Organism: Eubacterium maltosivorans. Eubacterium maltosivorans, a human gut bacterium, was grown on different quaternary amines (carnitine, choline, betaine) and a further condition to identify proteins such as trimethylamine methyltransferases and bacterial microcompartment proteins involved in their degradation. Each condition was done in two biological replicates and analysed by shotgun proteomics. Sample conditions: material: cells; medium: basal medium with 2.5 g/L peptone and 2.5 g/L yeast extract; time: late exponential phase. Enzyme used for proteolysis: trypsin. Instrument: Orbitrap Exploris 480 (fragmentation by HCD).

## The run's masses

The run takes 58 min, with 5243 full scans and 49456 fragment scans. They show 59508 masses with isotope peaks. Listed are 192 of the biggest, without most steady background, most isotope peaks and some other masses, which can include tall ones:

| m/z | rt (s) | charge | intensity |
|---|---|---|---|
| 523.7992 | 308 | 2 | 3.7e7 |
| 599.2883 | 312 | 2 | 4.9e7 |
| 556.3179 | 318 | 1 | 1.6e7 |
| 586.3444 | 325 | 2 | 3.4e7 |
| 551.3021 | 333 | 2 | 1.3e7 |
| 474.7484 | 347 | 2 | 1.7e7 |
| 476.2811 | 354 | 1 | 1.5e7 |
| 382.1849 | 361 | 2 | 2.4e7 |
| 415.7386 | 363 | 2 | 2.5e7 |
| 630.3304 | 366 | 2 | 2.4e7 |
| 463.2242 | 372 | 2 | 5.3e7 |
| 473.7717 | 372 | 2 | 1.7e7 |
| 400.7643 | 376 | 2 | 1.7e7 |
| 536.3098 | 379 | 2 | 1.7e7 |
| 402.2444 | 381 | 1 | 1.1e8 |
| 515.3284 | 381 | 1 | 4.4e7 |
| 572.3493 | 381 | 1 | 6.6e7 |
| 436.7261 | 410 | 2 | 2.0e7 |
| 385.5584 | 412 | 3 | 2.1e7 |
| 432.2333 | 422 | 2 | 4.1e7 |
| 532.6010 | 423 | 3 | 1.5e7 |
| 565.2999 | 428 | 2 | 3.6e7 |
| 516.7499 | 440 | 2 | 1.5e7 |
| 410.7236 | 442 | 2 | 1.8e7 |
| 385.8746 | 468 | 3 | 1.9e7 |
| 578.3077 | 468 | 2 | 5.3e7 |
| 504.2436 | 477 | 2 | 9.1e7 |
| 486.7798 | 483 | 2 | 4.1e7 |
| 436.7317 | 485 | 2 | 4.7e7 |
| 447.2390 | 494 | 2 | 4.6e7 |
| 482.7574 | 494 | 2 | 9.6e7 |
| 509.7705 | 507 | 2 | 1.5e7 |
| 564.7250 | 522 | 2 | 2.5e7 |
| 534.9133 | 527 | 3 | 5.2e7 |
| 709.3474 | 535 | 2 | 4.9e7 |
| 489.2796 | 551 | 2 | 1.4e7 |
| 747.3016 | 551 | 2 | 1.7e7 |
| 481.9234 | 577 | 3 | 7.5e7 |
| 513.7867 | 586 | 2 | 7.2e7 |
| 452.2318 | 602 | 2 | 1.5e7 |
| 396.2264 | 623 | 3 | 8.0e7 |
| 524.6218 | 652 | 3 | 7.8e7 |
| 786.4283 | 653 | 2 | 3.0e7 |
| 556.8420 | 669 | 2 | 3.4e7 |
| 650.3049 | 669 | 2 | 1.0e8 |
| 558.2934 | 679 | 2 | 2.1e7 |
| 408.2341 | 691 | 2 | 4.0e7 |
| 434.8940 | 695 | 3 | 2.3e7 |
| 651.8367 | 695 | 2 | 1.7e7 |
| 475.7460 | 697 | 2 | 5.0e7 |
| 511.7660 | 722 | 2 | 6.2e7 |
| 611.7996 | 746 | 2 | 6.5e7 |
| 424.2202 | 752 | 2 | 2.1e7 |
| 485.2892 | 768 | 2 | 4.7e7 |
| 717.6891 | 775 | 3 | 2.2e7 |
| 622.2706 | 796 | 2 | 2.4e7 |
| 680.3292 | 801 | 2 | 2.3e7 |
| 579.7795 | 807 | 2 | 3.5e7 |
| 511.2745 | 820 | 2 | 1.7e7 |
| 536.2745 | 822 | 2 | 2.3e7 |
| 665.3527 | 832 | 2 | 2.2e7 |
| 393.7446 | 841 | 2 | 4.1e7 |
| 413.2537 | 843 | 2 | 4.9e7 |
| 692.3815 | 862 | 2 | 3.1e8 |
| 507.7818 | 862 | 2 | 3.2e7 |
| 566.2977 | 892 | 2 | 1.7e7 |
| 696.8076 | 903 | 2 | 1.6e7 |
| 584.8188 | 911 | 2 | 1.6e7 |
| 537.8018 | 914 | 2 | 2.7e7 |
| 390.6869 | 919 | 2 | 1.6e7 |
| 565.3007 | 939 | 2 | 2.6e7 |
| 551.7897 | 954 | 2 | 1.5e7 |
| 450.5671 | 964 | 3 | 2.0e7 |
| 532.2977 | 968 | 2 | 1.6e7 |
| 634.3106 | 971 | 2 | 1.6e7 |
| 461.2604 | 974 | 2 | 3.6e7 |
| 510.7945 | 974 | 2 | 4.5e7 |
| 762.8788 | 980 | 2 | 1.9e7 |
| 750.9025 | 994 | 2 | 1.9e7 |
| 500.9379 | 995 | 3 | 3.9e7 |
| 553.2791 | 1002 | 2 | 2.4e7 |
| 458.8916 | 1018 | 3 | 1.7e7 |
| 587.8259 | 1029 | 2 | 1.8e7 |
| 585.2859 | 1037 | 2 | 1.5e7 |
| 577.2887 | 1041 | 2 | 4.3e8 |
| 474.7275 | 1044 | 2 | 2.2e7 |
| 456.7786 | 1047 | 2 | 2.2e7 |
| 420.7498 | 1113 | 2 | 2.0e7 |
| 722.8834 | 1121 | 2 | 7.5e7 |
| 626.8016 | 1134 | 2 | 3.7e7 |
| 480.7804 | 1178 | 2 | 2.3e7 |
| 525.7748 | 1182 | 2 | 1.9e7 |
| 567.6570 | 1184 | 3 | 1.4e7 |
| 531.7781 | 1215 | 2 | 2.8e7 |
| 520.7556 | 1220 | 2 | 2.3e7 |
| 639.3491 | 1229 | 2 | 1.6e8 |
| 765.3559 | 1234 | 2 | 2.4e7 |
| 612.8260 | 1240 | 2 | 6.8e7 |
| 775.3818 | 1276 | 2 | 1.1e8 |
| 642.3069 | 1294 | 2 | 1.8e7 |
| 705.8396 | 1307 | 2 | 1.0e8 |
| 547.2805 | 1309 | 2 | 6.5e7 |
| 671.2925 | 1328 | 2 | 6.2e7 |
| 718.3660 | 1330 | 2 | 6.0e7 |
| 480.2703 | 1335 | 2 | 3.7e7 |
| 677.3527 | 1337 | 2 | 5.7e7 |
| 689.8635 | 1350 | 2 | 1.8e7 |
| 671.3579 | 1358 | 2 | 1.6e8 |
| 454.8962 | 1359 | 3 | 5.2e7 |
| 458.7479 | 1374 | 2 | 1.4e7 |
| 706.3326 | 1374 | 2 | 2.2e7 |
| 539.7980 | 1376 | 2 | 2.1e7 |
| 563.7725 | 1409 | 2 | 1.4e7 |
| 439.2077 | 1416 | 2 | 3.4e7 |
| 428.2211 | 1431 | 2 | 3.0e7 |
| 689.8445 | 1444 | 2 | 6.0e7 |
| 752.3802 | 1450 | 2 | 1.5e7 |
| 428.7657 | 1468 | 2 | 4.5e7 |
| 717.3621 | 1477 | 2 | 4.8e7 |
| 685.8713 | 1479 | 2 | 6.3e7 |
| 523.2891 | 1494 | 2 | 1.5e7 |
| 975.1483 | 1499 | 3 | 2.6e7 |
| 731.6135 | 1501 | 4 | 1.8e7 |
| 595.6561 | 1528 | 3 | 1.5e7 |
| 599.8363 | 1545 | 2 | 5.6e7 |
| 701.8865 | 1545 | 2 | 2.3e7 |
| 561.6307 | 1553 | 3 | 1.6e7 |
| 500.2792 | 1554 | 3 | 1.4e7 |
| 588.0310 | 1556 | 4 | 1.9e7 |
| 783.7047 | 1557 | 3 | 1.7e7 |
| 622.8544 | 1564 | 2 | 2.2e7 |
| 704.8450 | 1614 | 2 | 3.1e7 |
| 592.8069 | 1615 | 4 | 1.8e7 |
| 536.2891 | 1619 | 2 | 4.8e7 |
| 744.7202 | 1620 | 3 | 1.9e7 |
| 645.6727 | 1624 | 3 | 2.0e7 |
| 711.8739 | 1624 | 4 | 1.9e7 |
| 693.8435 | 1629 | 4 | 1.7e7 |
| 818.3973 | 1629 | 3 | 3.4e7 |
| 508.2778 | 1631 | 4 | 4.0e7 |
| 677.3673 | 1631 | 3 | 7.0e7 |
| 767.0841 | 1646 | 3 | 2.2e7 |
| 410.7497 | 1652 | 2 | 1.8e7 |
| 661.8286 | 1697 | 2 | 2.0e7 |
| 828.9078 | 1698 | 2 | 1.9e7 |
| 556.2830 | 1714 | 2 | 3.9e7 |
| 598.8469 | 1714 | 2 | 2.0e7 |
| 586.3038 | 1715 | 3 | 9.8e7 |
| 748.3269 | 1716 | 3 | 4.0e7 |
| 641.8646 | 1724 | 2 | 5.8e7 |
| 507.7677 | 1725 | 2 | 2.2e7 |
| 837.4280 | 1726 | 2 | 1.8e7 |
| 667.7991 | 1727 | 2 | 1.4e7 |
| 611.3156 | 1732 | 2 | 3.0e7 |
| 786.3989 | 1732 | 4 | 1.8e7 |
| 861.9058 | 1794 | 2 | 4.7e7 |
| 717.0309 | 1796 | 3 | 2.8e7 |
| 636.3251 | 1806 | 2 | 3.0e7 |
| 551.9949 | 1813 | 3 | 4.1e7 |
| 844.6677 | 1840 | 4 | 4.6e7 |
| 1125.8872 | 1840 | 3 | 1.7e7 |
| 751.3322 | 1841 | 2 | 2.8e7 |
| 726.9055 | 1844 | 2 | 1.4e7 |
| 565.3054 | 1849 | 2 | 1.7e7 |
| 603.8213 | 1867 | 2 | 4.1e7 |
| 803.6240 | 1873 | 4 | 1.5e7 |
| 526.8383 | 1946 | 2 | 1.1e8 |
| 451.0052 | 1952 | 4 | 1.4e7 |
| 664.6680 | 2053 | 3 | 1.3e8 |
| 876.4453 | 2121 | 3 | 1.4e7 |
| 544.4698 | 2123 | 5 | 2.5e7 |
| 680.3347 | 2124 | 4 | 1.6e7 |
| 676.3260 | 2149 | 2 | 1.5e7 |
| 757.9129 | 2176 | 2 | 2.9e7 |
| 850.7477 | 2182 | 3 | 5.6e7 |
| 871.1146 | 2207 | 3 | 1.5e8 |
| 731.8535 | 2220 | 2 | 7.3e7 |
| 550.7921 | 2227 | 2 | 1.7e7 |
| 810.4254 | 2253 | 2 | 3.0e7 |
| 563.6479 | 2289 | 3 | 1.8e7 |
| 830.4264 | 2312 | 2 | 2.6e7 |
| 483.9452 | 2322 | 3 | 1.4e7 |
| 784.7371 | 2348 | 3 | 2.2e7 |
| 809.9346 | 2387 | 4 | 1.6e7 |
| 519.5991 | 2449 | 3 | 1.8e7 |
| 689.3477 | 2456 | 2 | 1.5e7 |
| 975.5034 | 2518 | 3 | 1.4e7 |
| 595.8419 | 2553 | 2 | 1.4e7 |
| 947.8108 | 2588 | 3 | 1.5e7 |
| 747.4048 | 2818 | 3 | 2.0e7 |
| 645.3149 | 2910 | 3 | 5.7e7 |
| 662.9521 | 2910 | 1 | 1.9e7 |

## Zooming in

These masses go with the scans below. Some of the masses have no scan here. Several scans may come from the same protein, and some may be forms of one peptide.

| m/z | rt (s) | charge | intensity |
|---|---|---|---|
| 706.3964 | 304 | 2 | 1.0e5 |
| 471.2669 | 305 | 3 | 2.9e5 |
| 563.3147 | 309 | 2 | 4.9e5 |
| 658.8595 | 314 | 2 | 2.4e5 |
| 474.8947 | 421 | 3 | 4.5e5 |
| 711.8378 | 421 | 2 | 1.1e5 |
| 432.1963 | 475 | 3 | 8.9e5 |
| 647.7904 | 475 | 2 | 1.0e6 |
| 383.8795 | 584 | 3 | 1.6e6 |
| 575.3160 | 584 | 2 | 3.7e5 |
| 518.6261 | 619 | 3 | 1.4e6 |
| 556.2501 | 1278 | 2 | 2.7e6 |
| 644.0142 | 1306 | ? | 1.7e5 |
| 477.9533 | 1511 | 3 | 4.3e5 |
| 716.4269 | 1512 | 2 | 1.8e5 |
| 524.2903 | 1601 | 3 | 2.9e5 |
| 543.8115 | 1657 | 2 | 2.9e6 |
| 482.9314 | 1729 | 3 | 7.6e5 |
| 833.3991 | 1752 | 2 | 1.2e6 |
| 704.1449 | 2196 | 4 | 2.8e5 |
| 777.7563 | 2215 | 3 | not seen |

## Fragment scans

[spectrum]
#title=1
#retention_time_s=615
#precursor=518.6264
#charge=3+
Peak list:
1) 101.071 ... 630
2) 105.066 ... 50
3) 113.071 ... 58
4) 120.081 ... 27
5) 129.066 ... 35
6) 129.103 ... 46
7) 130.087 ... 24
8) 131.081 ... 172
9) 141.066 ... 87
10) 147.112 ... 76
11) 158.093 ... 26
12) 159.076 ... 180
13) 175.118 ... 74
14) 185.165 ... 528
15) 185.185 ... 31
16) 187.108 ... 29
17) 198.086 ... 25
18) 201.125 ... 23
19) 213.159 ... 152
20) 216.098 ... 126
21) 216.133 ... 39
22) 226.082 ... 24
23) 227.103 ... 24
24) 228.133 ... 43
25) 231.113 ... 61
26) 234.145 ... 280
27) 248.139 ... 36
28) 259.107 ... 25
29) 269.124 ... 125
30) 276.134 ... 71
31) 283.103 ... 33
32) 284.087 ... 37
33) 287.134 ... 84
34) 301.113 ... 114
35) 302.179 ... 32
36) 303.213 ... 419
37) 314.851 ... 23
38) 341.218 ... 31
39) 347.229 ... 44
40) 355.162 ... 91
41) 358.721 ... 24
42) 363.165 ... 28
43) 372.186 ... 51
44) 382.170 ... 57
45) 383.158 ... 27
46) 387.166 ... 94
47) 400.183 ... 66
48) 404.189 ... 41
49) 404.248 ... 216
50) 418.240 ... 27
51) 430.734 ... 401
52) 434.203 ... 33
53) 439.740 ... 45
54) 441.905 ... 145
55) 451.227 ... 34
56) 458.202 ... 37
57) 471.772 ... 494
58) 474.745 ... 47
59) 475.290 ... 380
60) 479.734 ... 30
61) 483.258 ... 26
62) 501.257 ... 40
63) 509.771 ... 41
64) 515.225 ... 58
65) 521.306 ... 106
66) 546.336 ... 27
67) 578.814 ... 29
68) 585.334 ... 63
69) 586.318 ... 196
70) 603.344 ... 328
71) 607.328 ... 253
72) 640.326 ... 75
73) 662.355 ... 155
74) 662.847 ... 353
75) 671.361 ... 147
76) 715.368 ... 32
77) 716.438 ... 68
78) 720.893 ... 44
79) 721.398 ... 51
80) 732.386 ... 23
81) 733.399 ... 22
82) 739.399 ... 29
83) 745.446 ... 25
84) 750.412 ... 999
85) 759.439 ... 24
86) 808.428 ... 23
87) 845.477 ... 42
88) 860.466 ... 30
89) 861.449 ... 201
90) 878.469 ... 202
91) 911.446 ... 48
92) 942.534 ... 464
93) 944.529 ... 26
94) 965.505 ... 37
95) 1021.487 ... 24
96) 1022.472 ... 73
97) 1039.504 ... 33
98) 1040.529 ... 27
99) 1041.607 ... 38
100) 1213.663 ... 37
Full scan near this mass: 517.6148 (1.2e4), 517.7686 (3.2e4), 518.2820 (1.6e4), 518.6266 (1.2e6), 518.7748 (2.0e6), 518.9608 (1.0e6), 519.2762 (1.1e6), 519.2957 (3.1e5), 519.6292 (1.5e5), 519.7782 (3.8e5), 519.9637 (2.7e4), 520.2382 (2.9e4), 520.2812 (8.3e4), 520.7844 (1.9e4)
Leading candidate: IVQGDVPEGLKDKR
Reliability: 99%
Protein: Chaperone protein ClpB (clpB, A0A4P9C3N4)
Assigned peaks: 101.071: imm. Q, 158.093: y1-NH3, 175.118: y1, 185.165: a2, 213.159: b2, 301.113: internal QGD, 303.213: y2, 341.218: b3, 358.721: y6++, 400.183: internal VQGD, 418.240: y3, 471.772: y8++, 521.306: y9++, 546.336: y4, 578.814: y10++, 607.328: y11++, 640.326: internal PEGLKD, 662.355: y12-H2O++, 662.847: y12-NH3++, 671.361: y12++, 716.438: y6, 720.893: y13++, 721.398: y13++ M+1, 845.477: y7, 942.534: y8, 1041.607: y9, 1213.663: y11

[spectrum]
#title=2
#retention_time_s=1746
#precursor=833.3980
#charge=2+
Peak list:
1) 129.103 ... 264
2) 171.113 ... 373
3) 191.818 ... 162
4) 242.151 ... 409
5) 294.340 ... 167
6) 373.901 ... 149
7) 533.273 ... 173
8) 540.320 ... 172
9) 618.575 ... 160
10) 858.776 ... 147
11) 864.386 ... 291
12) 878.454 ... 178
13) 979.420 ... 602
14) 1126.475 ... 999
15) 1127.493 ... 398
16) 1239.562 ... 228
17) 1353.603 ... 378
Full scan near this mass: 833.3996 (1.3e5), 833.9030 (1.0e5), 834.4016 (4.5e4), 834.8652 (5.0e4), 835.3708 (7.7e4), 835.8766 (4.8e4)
Leading candidate: AVAANLFDSEDNMIR
Reliability: 99%
Protein: Chaperone protein ClpB (clpB, A0A4P9C3N4)
Assigned peaks: 171.113: b2, 242.151: b3, 540.320: b6, 864.386: y7, 979.420: y8, 1126.475: y9, 1239.562: y10, 1353.603: y11

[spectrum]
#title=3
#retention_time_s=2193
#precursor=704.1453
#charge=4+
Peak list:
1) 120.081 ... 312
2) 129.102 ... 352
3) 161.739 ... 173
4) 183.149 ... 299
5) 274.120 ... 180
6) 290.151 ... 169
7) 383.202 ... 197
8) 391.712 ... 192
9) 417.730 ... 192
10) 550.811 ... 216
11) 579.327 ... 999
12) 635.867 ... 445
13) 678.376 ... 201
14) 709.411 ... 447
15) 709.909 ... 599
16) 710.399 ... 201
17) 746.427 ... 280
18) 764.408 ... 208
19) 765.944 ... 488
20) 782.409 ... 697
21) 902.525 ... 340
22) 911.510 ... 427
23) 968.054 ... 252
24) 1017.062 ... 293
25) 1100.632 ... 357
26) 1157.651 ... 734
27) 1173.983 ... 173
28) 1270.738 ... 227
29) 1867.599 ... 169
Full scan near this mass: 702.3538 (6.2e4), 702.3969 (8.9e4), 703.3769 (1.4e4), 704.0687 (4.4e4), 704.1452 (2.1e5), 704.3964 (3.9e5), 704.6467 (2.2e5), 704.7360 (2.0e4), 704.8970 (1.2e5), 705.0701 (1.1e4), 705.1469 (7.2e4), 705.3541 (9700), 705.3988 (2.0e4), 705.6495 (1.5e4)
Leading candidate: AGIKNPNSPIGSFLFLGPTGVGKTELAK
Reliability: 90%
Protein: Chaperone protein ClpB (clpB, A0A4P9C3N4)
Assigned peaks: 120.081: imm. F, 129.102: y1-H2O, 383.202: b8-NH3++, 391.712: b8++, 550.811: y11++, 579.327: y12++, 635.867: y13++, 709.411: y14++, 709.909: y14++ M+1, 746.427: y7, 764.408: b8-H2O, 765.944: y15++, 782.409: b8, 902.525: y9, 911.510: y18++, 968.054: y19++, 1100.632: y11, 1157.651: y12, 1270.738: y13

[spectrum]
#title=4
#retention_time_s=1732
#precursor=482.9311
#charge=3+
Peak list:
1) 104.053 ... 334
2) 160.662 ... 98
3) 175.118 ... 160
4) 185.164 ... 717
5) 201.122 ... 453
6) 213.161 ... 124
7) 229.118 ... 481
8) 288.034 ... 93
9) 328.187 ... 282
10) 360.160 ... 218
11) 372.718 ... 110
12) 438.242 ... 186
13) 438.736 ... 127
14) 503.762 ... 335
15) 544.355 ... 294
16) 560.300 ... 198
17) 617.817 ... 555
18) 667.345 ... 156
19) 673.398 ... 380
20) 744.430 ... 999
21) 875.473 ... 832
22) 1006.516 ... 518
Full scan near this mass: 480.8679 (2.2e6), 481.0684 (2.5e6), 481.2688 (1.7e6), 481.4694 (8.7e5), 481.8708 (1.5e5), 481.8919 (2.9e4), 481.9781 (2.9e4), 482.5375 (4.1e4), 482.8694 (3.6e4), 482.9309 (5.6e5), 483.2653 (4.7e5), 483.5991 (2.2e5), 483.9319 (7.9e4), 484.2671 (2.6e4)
Leading candidate: IVDLMMAELQKR
Reliability: 99%
Protein: Chaperone protein ClpB (clpB, A0A4P9C3N4)
Assigned peaks: 104.053: imm. M, 175.118: y1, 185.164: a2, 201.122: internal DL-CO, 213.161: b2, 229.118: internal DL, 328.187: b3, 360.160: internal DLM, 372.718: y6++, 438.242: y7++, 503.762: y8++, 544.355: y4, 560.300: y9++, 617.817: y10++, 667.345: y11++, 673.398: y5, 744.430: y6, 875.473: y7, 1006.516: y8

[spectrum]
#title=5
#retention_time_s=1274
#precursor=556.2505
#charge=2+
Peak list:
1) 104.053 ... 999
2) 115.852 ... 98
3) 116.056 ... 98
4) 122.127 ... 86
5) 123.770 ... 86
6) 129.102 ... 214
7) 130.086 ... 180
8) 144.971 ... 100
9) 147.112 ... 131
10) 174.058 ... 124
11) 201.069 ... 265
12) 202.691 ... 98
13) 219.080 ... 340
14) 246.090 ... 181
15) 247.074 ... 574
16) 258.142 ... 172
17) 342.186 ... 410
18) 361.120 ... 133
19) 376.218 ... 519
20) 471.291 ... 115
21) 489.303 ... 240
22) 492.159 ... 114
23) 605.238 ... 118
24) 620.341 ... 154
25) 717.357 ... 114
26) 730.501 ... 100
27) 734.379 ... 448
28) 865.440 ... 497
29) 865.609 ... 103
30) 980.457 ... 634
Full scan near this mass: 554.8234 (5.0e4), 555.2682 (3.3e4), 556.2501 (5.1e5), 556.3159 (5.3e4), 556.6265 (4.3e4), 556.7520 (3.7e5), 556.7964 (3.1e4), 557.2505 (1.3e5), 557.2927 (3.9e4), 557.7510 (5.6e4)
Leading candidate: MDMNMLTQK
Reliability: 99%
Protein: Chaperone protein ClpB (clpB, A0A4P9C3N4)
Assigned peaks: 104.053: imm. M, 129.102: y1-H2O, 130.086: y1-NH3, 147.112: y1, 219.080: a2, 246.090: internal MN, 247.074: b2, 258.142: y2-NH3, 376.218: y3, 471.291: y4-H2O, 489.303: y4, 492.159: b4, 620.341: y5, 717.357: y6-NH3, 734.379: y6, 980.457: y8

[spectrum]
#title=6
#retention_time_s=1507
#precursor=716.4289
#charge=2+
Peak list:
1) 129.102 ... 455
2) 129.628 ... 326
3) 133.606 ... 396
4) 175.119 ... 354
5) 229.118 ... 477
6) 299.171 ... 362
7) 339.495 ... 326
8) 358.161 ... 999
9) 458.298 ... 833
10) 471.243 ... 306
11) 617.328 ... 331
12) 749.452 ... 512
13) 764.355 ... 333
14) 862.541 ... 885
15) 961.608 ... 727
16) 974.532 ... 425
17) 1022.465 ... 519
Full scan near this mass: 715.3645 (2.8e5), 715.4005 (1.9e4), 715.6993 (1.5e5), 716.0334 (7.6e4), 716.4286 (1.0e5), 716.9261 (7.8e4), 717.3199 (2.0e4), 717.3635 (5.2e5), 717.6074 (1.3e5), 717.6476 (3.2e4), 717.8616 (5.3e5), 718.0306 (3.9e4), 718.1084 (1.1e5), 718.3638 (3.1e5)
Leading candidate: IDEIVLYKPLTK
Reliability: 99%
Protein: Chaperone protein ClpB (clpB, A0A4P9C3N4)
Assigned peaks: 129.102: y1-H2O, 229.118: b2, 358.161: b3, 458.298: y4, 471.243: b4, 749.452: y6, 862.541: y7, 961.608: y8

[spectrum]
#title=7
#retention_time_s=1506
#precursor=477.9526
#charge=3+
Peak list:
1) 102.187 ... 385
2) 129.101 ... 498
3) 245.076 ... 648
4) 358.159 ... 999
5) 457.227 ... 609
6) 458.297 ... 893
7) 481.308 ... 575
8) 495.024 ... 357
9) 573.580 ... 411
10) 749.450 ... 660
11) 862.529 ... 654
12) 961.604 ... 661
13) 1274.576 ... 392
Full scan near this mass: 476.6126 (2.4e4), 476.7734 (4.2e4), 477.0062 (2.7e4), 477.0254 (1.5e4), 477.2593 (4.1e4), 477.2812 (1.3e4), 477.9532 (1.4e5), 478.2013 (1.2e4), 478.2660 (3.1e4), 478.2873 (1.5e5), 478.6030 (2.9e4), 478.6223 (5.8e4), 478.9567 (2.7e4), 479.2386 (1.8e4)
The same neutral mass as scan 6, at another charge and at about the same time. The peaks in common include that scan's b3, y4, y6, y7 and y8.
Leading candidate: IDEIVLYKPLTK
Reliability: 90%
Protein: Chaperone protein ClpB (clpB, A0A4P9C3N4)
Assigned peaks: 129.101: y1-H2O, 245.076: internal DE, 358.159: b3, 457.227: internal DEIV, 458.297: y4, 481.308: y8++, 749.450: y6, 862.529: y7, 961.604: y8

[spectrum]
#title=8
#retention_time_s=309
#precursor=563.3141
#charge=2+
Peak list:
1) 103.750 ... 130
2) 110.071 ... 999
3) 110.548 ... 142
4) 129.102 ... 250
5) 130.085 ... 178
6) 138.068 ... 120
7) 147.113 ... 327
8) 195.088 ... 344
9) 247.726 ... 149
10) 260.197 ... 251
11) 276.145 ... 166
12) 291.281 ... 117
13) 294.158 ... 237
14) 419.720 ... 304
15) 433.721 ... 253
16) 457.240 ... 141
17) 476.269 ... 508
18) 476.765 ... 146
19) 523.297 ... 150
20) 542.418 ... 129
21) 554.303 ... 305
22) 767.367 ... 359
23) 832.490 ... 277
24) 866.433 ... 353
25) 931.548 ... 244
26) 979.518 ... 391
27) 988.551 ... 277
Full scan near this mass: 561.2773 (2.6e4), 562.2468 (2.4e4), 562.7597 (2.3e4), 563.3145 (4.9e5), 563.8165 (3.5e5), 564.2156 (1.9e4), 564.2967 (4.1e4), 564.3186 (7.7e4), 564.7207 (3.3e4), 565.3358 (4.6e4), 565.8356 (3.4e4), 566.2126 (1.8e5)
Leading candidate: HGVTKDEVLK
Reliability: 99%
Protein: Chaperone protein ClpB (clpB, A0A4P9C3N4)
Assigned peaks: 110.071: imm. H, 129.102: y1-H2O, 130.085: y1-NH3, 147.113: y1, 195.088: b2, 260.197: y2, 276.145: b3-H2O, 294.158: b3, 433.721: b8++, 523.297: b5, 554.303: precursor-H2O++, 767.367: b7, 866.433: b8, 931.548: y8, 979.518: b9

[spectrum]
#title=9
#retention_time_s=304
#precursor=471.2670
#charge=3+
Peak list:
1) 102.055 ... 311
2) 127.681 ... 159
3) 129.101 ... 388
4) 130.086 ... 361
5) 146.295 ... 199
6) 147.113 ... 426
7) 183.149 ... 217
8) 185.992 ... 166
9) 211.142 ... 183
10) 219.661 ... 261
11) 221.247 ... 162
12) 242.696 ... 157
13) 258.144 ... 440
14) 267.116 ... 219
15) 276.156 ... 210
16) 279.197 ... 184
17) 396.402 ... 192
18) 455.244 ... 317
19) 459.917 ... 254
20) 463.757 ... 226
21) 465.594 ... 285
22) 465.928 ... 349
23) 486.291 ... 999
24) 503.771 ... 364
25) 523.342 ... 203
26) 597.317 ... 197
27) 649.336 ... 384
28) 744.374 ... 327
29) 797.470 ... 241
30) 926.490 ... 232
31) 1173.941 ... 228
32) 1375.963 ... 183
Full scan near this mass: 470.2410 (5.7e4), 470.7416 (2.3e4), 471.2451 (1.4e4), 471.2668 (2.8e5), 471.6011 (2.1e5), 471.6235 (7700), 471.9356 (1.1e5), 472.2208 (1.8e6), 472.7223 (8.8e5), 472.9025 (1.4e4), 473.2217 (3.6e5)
Leading candidate: KRVVGQEEPIEK
Reliability: 90%
Protein: Chaperone protein ClpB (clpB, A0A4P9C3N4)
Assigned peaks: 102.055: imm. E, 129.101: y1-H2O, 130.086: y1-NH3, 147.113: y1, 258.144: y2-H2O, 276.156: y2, 455.244: b8-NH3++, 463.757: b8++, 465.594: precursor-NH3+++, 465.928: precursor-NH3+++ M+1, 486.291: y4, 503.771: b9-NH3++, 523.342: b5-NH3, 597.317: y5-H2O, 744.374: y6, 797.470: b7, 926.490: b8

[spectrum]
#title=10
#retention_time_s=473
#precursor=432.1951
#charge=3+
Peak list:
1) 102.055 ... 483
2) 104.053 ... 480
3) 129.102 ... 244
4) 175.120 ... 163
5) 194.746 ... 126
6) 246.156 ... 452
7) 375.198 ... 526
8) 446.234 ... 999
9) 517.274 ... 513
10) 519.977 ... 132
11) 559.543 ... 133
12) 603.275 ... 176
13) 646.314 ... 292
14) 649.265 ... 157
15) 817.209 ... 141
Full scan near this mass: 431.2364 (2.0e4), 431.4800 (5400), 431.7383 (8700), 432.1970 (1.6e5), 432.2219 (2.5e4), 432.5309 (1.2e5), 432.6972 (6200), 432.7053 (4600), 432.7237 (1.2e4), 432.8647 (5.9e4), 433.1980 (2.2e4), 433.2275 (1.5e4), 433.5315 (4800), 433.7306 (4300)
Leading candidate: MKEMEEAAEAR
Reliability: 99%
Protein: Chaperone protein ClpB (clpB, A0A4P9C3N4)
Assigned peaks: 102.055: imm. E, 104.053: imm. M, 175.120: y1, 246.156: y2, 375.198: y3, 446.234: y4, 517.274: y5, 646.314: y6, 649.265: b5

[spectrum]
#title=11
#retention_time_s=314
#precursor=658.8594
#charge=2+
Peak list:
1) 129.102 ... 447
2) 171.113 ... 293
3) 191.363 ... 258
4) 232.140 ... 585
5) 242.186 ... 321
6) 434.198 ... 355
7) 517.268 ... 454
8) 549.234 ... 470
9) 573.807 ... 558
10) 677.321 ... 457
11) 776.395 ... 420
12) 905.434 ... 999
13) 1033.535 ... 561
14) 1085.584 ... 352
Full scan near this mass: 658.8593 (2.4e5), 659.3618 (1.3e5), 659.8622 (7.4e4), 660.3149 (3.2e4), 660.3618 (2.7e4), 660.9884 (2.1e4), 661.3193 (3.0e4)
Leading candidate: AVLKEVKDSDGR
Reliability: 99%
Protein: Chaperone protein ClpB (clpB, A0A4P9C3N4)
Assigned peaks: 171.113: b2, 232.140: y2, 242.186: internal LK, 434.198: y4, 517.268: y9++, 573.807: y10++, 677.321: y6, 776.395: y7, 905.434: y8, 1033.535: y9, 1085.584: b10

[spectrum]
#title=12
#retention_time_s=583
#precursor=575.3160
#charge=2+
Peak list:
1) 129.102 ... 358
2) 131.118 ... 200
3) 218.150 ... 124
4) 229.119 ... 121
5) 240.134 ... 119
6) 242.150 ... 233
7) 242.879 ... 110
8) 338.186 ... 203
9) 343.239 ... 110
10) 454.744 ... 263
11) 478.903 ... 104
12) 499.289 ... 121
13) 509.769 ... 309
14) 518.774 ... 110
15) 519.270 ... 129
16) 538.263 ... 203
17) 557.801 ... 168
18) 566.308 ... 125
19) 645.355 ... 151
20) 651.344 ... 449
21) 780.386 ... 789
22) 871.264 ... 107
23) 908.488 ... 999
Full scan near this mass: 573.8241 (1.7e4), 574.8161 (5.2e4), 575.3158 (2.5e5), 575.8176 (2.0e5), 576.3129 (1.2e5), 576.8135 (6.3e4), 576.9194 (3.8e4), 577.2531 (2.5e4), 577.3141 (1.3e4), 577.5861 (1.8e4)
Leading candidate: IQKELAEYR
Reliability: 99%
Protein: Chaperone protein ClpB (clpB, A0A4P9C3N4)
Assigned peaks: 242.150: b2, 338.186: y2, 454.744: y7++, 499.289: b4, 509.769: y8-H2O++, 518.774: y8++, 519.270: y8++ M+1, 538.263: y4, 566.308: precursor-H2O++, 651.344: y5, 780.386: y6, 908.488: y7

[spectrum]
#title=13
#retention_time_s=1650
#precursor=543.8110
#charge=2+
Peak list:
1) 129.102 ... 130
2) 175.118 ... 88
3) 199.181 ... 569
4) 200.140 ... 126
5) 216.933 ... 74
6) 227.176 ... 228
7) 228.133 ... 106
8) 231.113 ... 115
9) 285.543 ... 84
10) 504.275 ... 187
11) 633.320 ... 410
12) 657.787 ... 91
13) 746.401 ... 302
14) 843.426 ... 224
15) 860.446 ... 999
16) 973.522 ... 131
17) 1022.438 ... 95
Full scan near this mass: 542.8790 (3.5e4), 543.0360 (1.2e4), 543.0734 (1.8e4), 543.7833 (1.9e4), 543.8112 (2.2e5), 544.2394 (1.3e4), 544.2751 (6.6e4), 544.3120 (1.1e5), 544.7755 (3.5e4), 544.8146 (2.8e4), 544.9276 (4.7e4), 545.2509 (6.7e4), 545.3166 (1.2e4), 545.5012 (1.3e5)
Leading candidate: LLNLEDTLR
Reliability: 99%
Protein: Chaperone protein ClpB (clpB, A0A4P9C3N4)
Assigned peaks: 175.118: y1, 199.181: a2, 200.140: internal LN-CO, 227.176: b2, 228.133: internal LN, 504.275: y4, 633.320: y5, 746.401: y6, 843.426: y7-NH3, 860.446: y7, 973.522: y8

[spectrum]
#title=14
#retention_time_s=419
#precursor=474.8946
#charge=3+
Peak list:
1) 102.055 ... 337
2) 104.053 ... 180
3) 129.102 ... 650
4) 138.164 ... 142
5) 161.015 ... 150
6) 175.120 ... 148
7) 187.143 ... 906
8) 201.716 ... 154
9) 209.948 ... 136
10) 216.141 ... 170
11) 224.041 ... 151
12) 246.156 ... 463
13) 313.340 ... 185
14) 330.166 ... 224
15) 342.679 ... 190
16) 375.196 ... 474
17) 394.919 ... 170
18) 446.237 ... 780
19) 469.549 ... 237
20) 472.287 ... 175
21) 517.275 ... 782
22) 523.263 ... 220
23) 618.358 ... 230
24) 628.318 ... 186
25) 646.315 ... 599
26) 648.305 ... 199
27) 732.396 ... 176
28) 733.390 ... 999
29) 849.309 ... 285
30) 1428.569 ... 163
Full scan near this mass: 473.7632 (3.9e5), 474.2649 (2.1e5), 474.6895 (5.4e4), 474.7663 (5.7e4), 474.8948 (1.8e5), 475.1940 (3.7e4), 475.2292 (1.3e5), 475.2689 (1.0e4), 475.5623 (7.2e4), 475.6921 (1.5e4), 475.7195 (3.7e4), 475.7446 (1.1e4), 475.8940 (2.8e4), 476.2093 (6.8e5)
Relative to scan 10, this peptide measures about 128.10 Da heavier. The peaks in common include scan 10's y1, y2, y3, y4 and y6.
Leading candidate: KMKEMEEAAEAR
Reliability: 99%
Protein: Chaperone protein ClpB (clpB, A0A4P9C3N4)
Assigned peaks: 102.055: imm. E, 104.053: imm. M, 175.120: y1, 246.156: y2, 375.196: y3, 446.237: y4, 517.275: b4, 646.315: y6

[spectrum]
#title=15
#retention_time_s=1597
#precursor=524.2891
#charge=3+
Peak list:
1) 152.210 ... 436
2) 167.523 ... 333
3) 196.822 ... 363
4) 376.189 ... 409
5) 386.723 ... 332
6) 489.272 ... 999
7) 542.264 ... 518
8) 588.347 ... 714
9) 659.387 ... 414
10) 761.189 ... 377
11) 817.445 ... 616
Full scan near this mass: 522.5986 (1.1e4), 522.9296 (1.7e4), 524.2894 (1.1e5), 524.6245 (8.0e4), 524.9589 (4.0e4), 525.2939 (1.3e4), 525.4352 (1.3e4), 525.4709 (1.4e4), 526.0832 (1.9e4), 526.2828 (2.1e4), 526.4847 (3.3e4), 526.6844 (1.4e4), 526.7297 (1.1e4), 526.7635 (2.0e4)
Leading candidate: IQDNALVSAAVLSNR
Reliability: 90%
Protein: Chaperone protein ClpB (clpB, A0A4P9C3N4)
Assigned peaks: 376.189: y3, 489.272: y4, 542.264: b5, 588.347: y5, 659.387: y6, 817.445: y8

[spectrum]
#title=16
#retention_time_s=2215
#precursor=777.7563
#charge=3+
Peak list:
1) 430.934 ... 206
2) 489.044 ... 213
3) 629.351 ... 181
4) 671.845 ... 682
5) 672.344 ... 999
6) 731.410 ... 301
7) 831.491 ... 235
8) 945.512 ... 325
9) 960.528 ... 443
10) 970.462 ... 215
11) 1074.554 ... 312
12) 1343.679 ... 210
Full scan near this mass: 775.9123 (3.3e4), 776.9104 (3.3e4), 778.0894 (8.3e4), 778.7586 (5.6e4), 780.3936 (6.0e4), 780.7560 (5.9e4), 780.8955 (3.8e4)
Leading candidate: RFQSVLVDEPTVEDTITILR
Reliability: 90%
Protein: Chaperone protein ClpB (clpB, A0A4P9C3N4)
Assigned peaks: 629.351: y11++, 731.410: b6, 831.491: y7, 945.512: b8, 960.528: y8, 1074.554: b9

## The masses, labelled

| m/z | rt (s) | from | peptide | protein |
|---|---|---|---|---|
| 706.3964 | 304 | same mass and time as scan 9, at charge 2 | KRVVGQEEPIEK | clpB |
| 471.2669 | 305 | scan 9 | KRVVGQEEPIEK | clpB |
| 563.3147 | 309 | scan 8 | HGVTKDEVLK | clpB |
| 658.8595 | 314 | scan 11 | AVLKEVKDSDGR | clpB |
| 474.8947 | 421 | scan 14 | KMKEMEEAAEAR | clpB |
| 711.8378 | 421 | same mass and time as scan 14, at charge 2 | KMKEMEEAAEAR | clpB |
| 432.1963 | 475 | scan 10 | MKEMEEAAEAR | clpB |
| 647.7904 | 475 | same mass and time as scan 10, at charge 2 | MKEMEEAAEAR | clpB |
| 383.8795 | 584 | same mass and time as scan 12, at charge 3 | IQKELAEYR | clpB |
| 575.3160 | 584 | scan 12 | IQKELAEYR | clpB |
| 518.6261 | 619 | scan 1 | IVQGDVPEGLKDKR | clpB |
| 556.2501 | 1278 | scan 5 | MDMNMLTQK | clpB |
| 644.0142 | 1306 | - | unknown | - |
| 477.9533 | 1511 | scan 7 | IDEIVLYKPLTK | clpB |
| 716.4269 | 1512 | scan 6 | IDEIVLYKPLTK | clpB |
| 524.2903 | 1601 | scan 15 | IQDNALVSAAVLSNR | clpB |
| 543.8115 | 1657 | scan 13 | LLNLEDTLR | clpB |
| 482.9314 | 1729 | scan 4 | IVDLMMAELQKR | clpB |
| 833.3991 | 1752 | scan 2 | AVAANLFDSEDNMIR | clpB |
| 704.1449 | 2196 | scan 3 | AGIKNPNSPIGSFLFLGPTGVGKTELAK | clpB |
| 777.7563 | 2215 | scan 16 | RFQSVLVDEPTVEDTITILR | clpB |

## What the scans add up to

- Scans 1, 2, 3, 4, 5, 6, 7, 8, 9, 10, 11, 12, 13, 14, 15 and 16: 15 peptides of Chaperone protein ClpB (clpB, A0A4P9C3N4). These scans cover residues 1-9, 134-143, 228-241, 266-277, 337-356, 370-384, 449-457, 517-528, 567-587, 597-639, 767-778 and 784-795 of its 867 residues.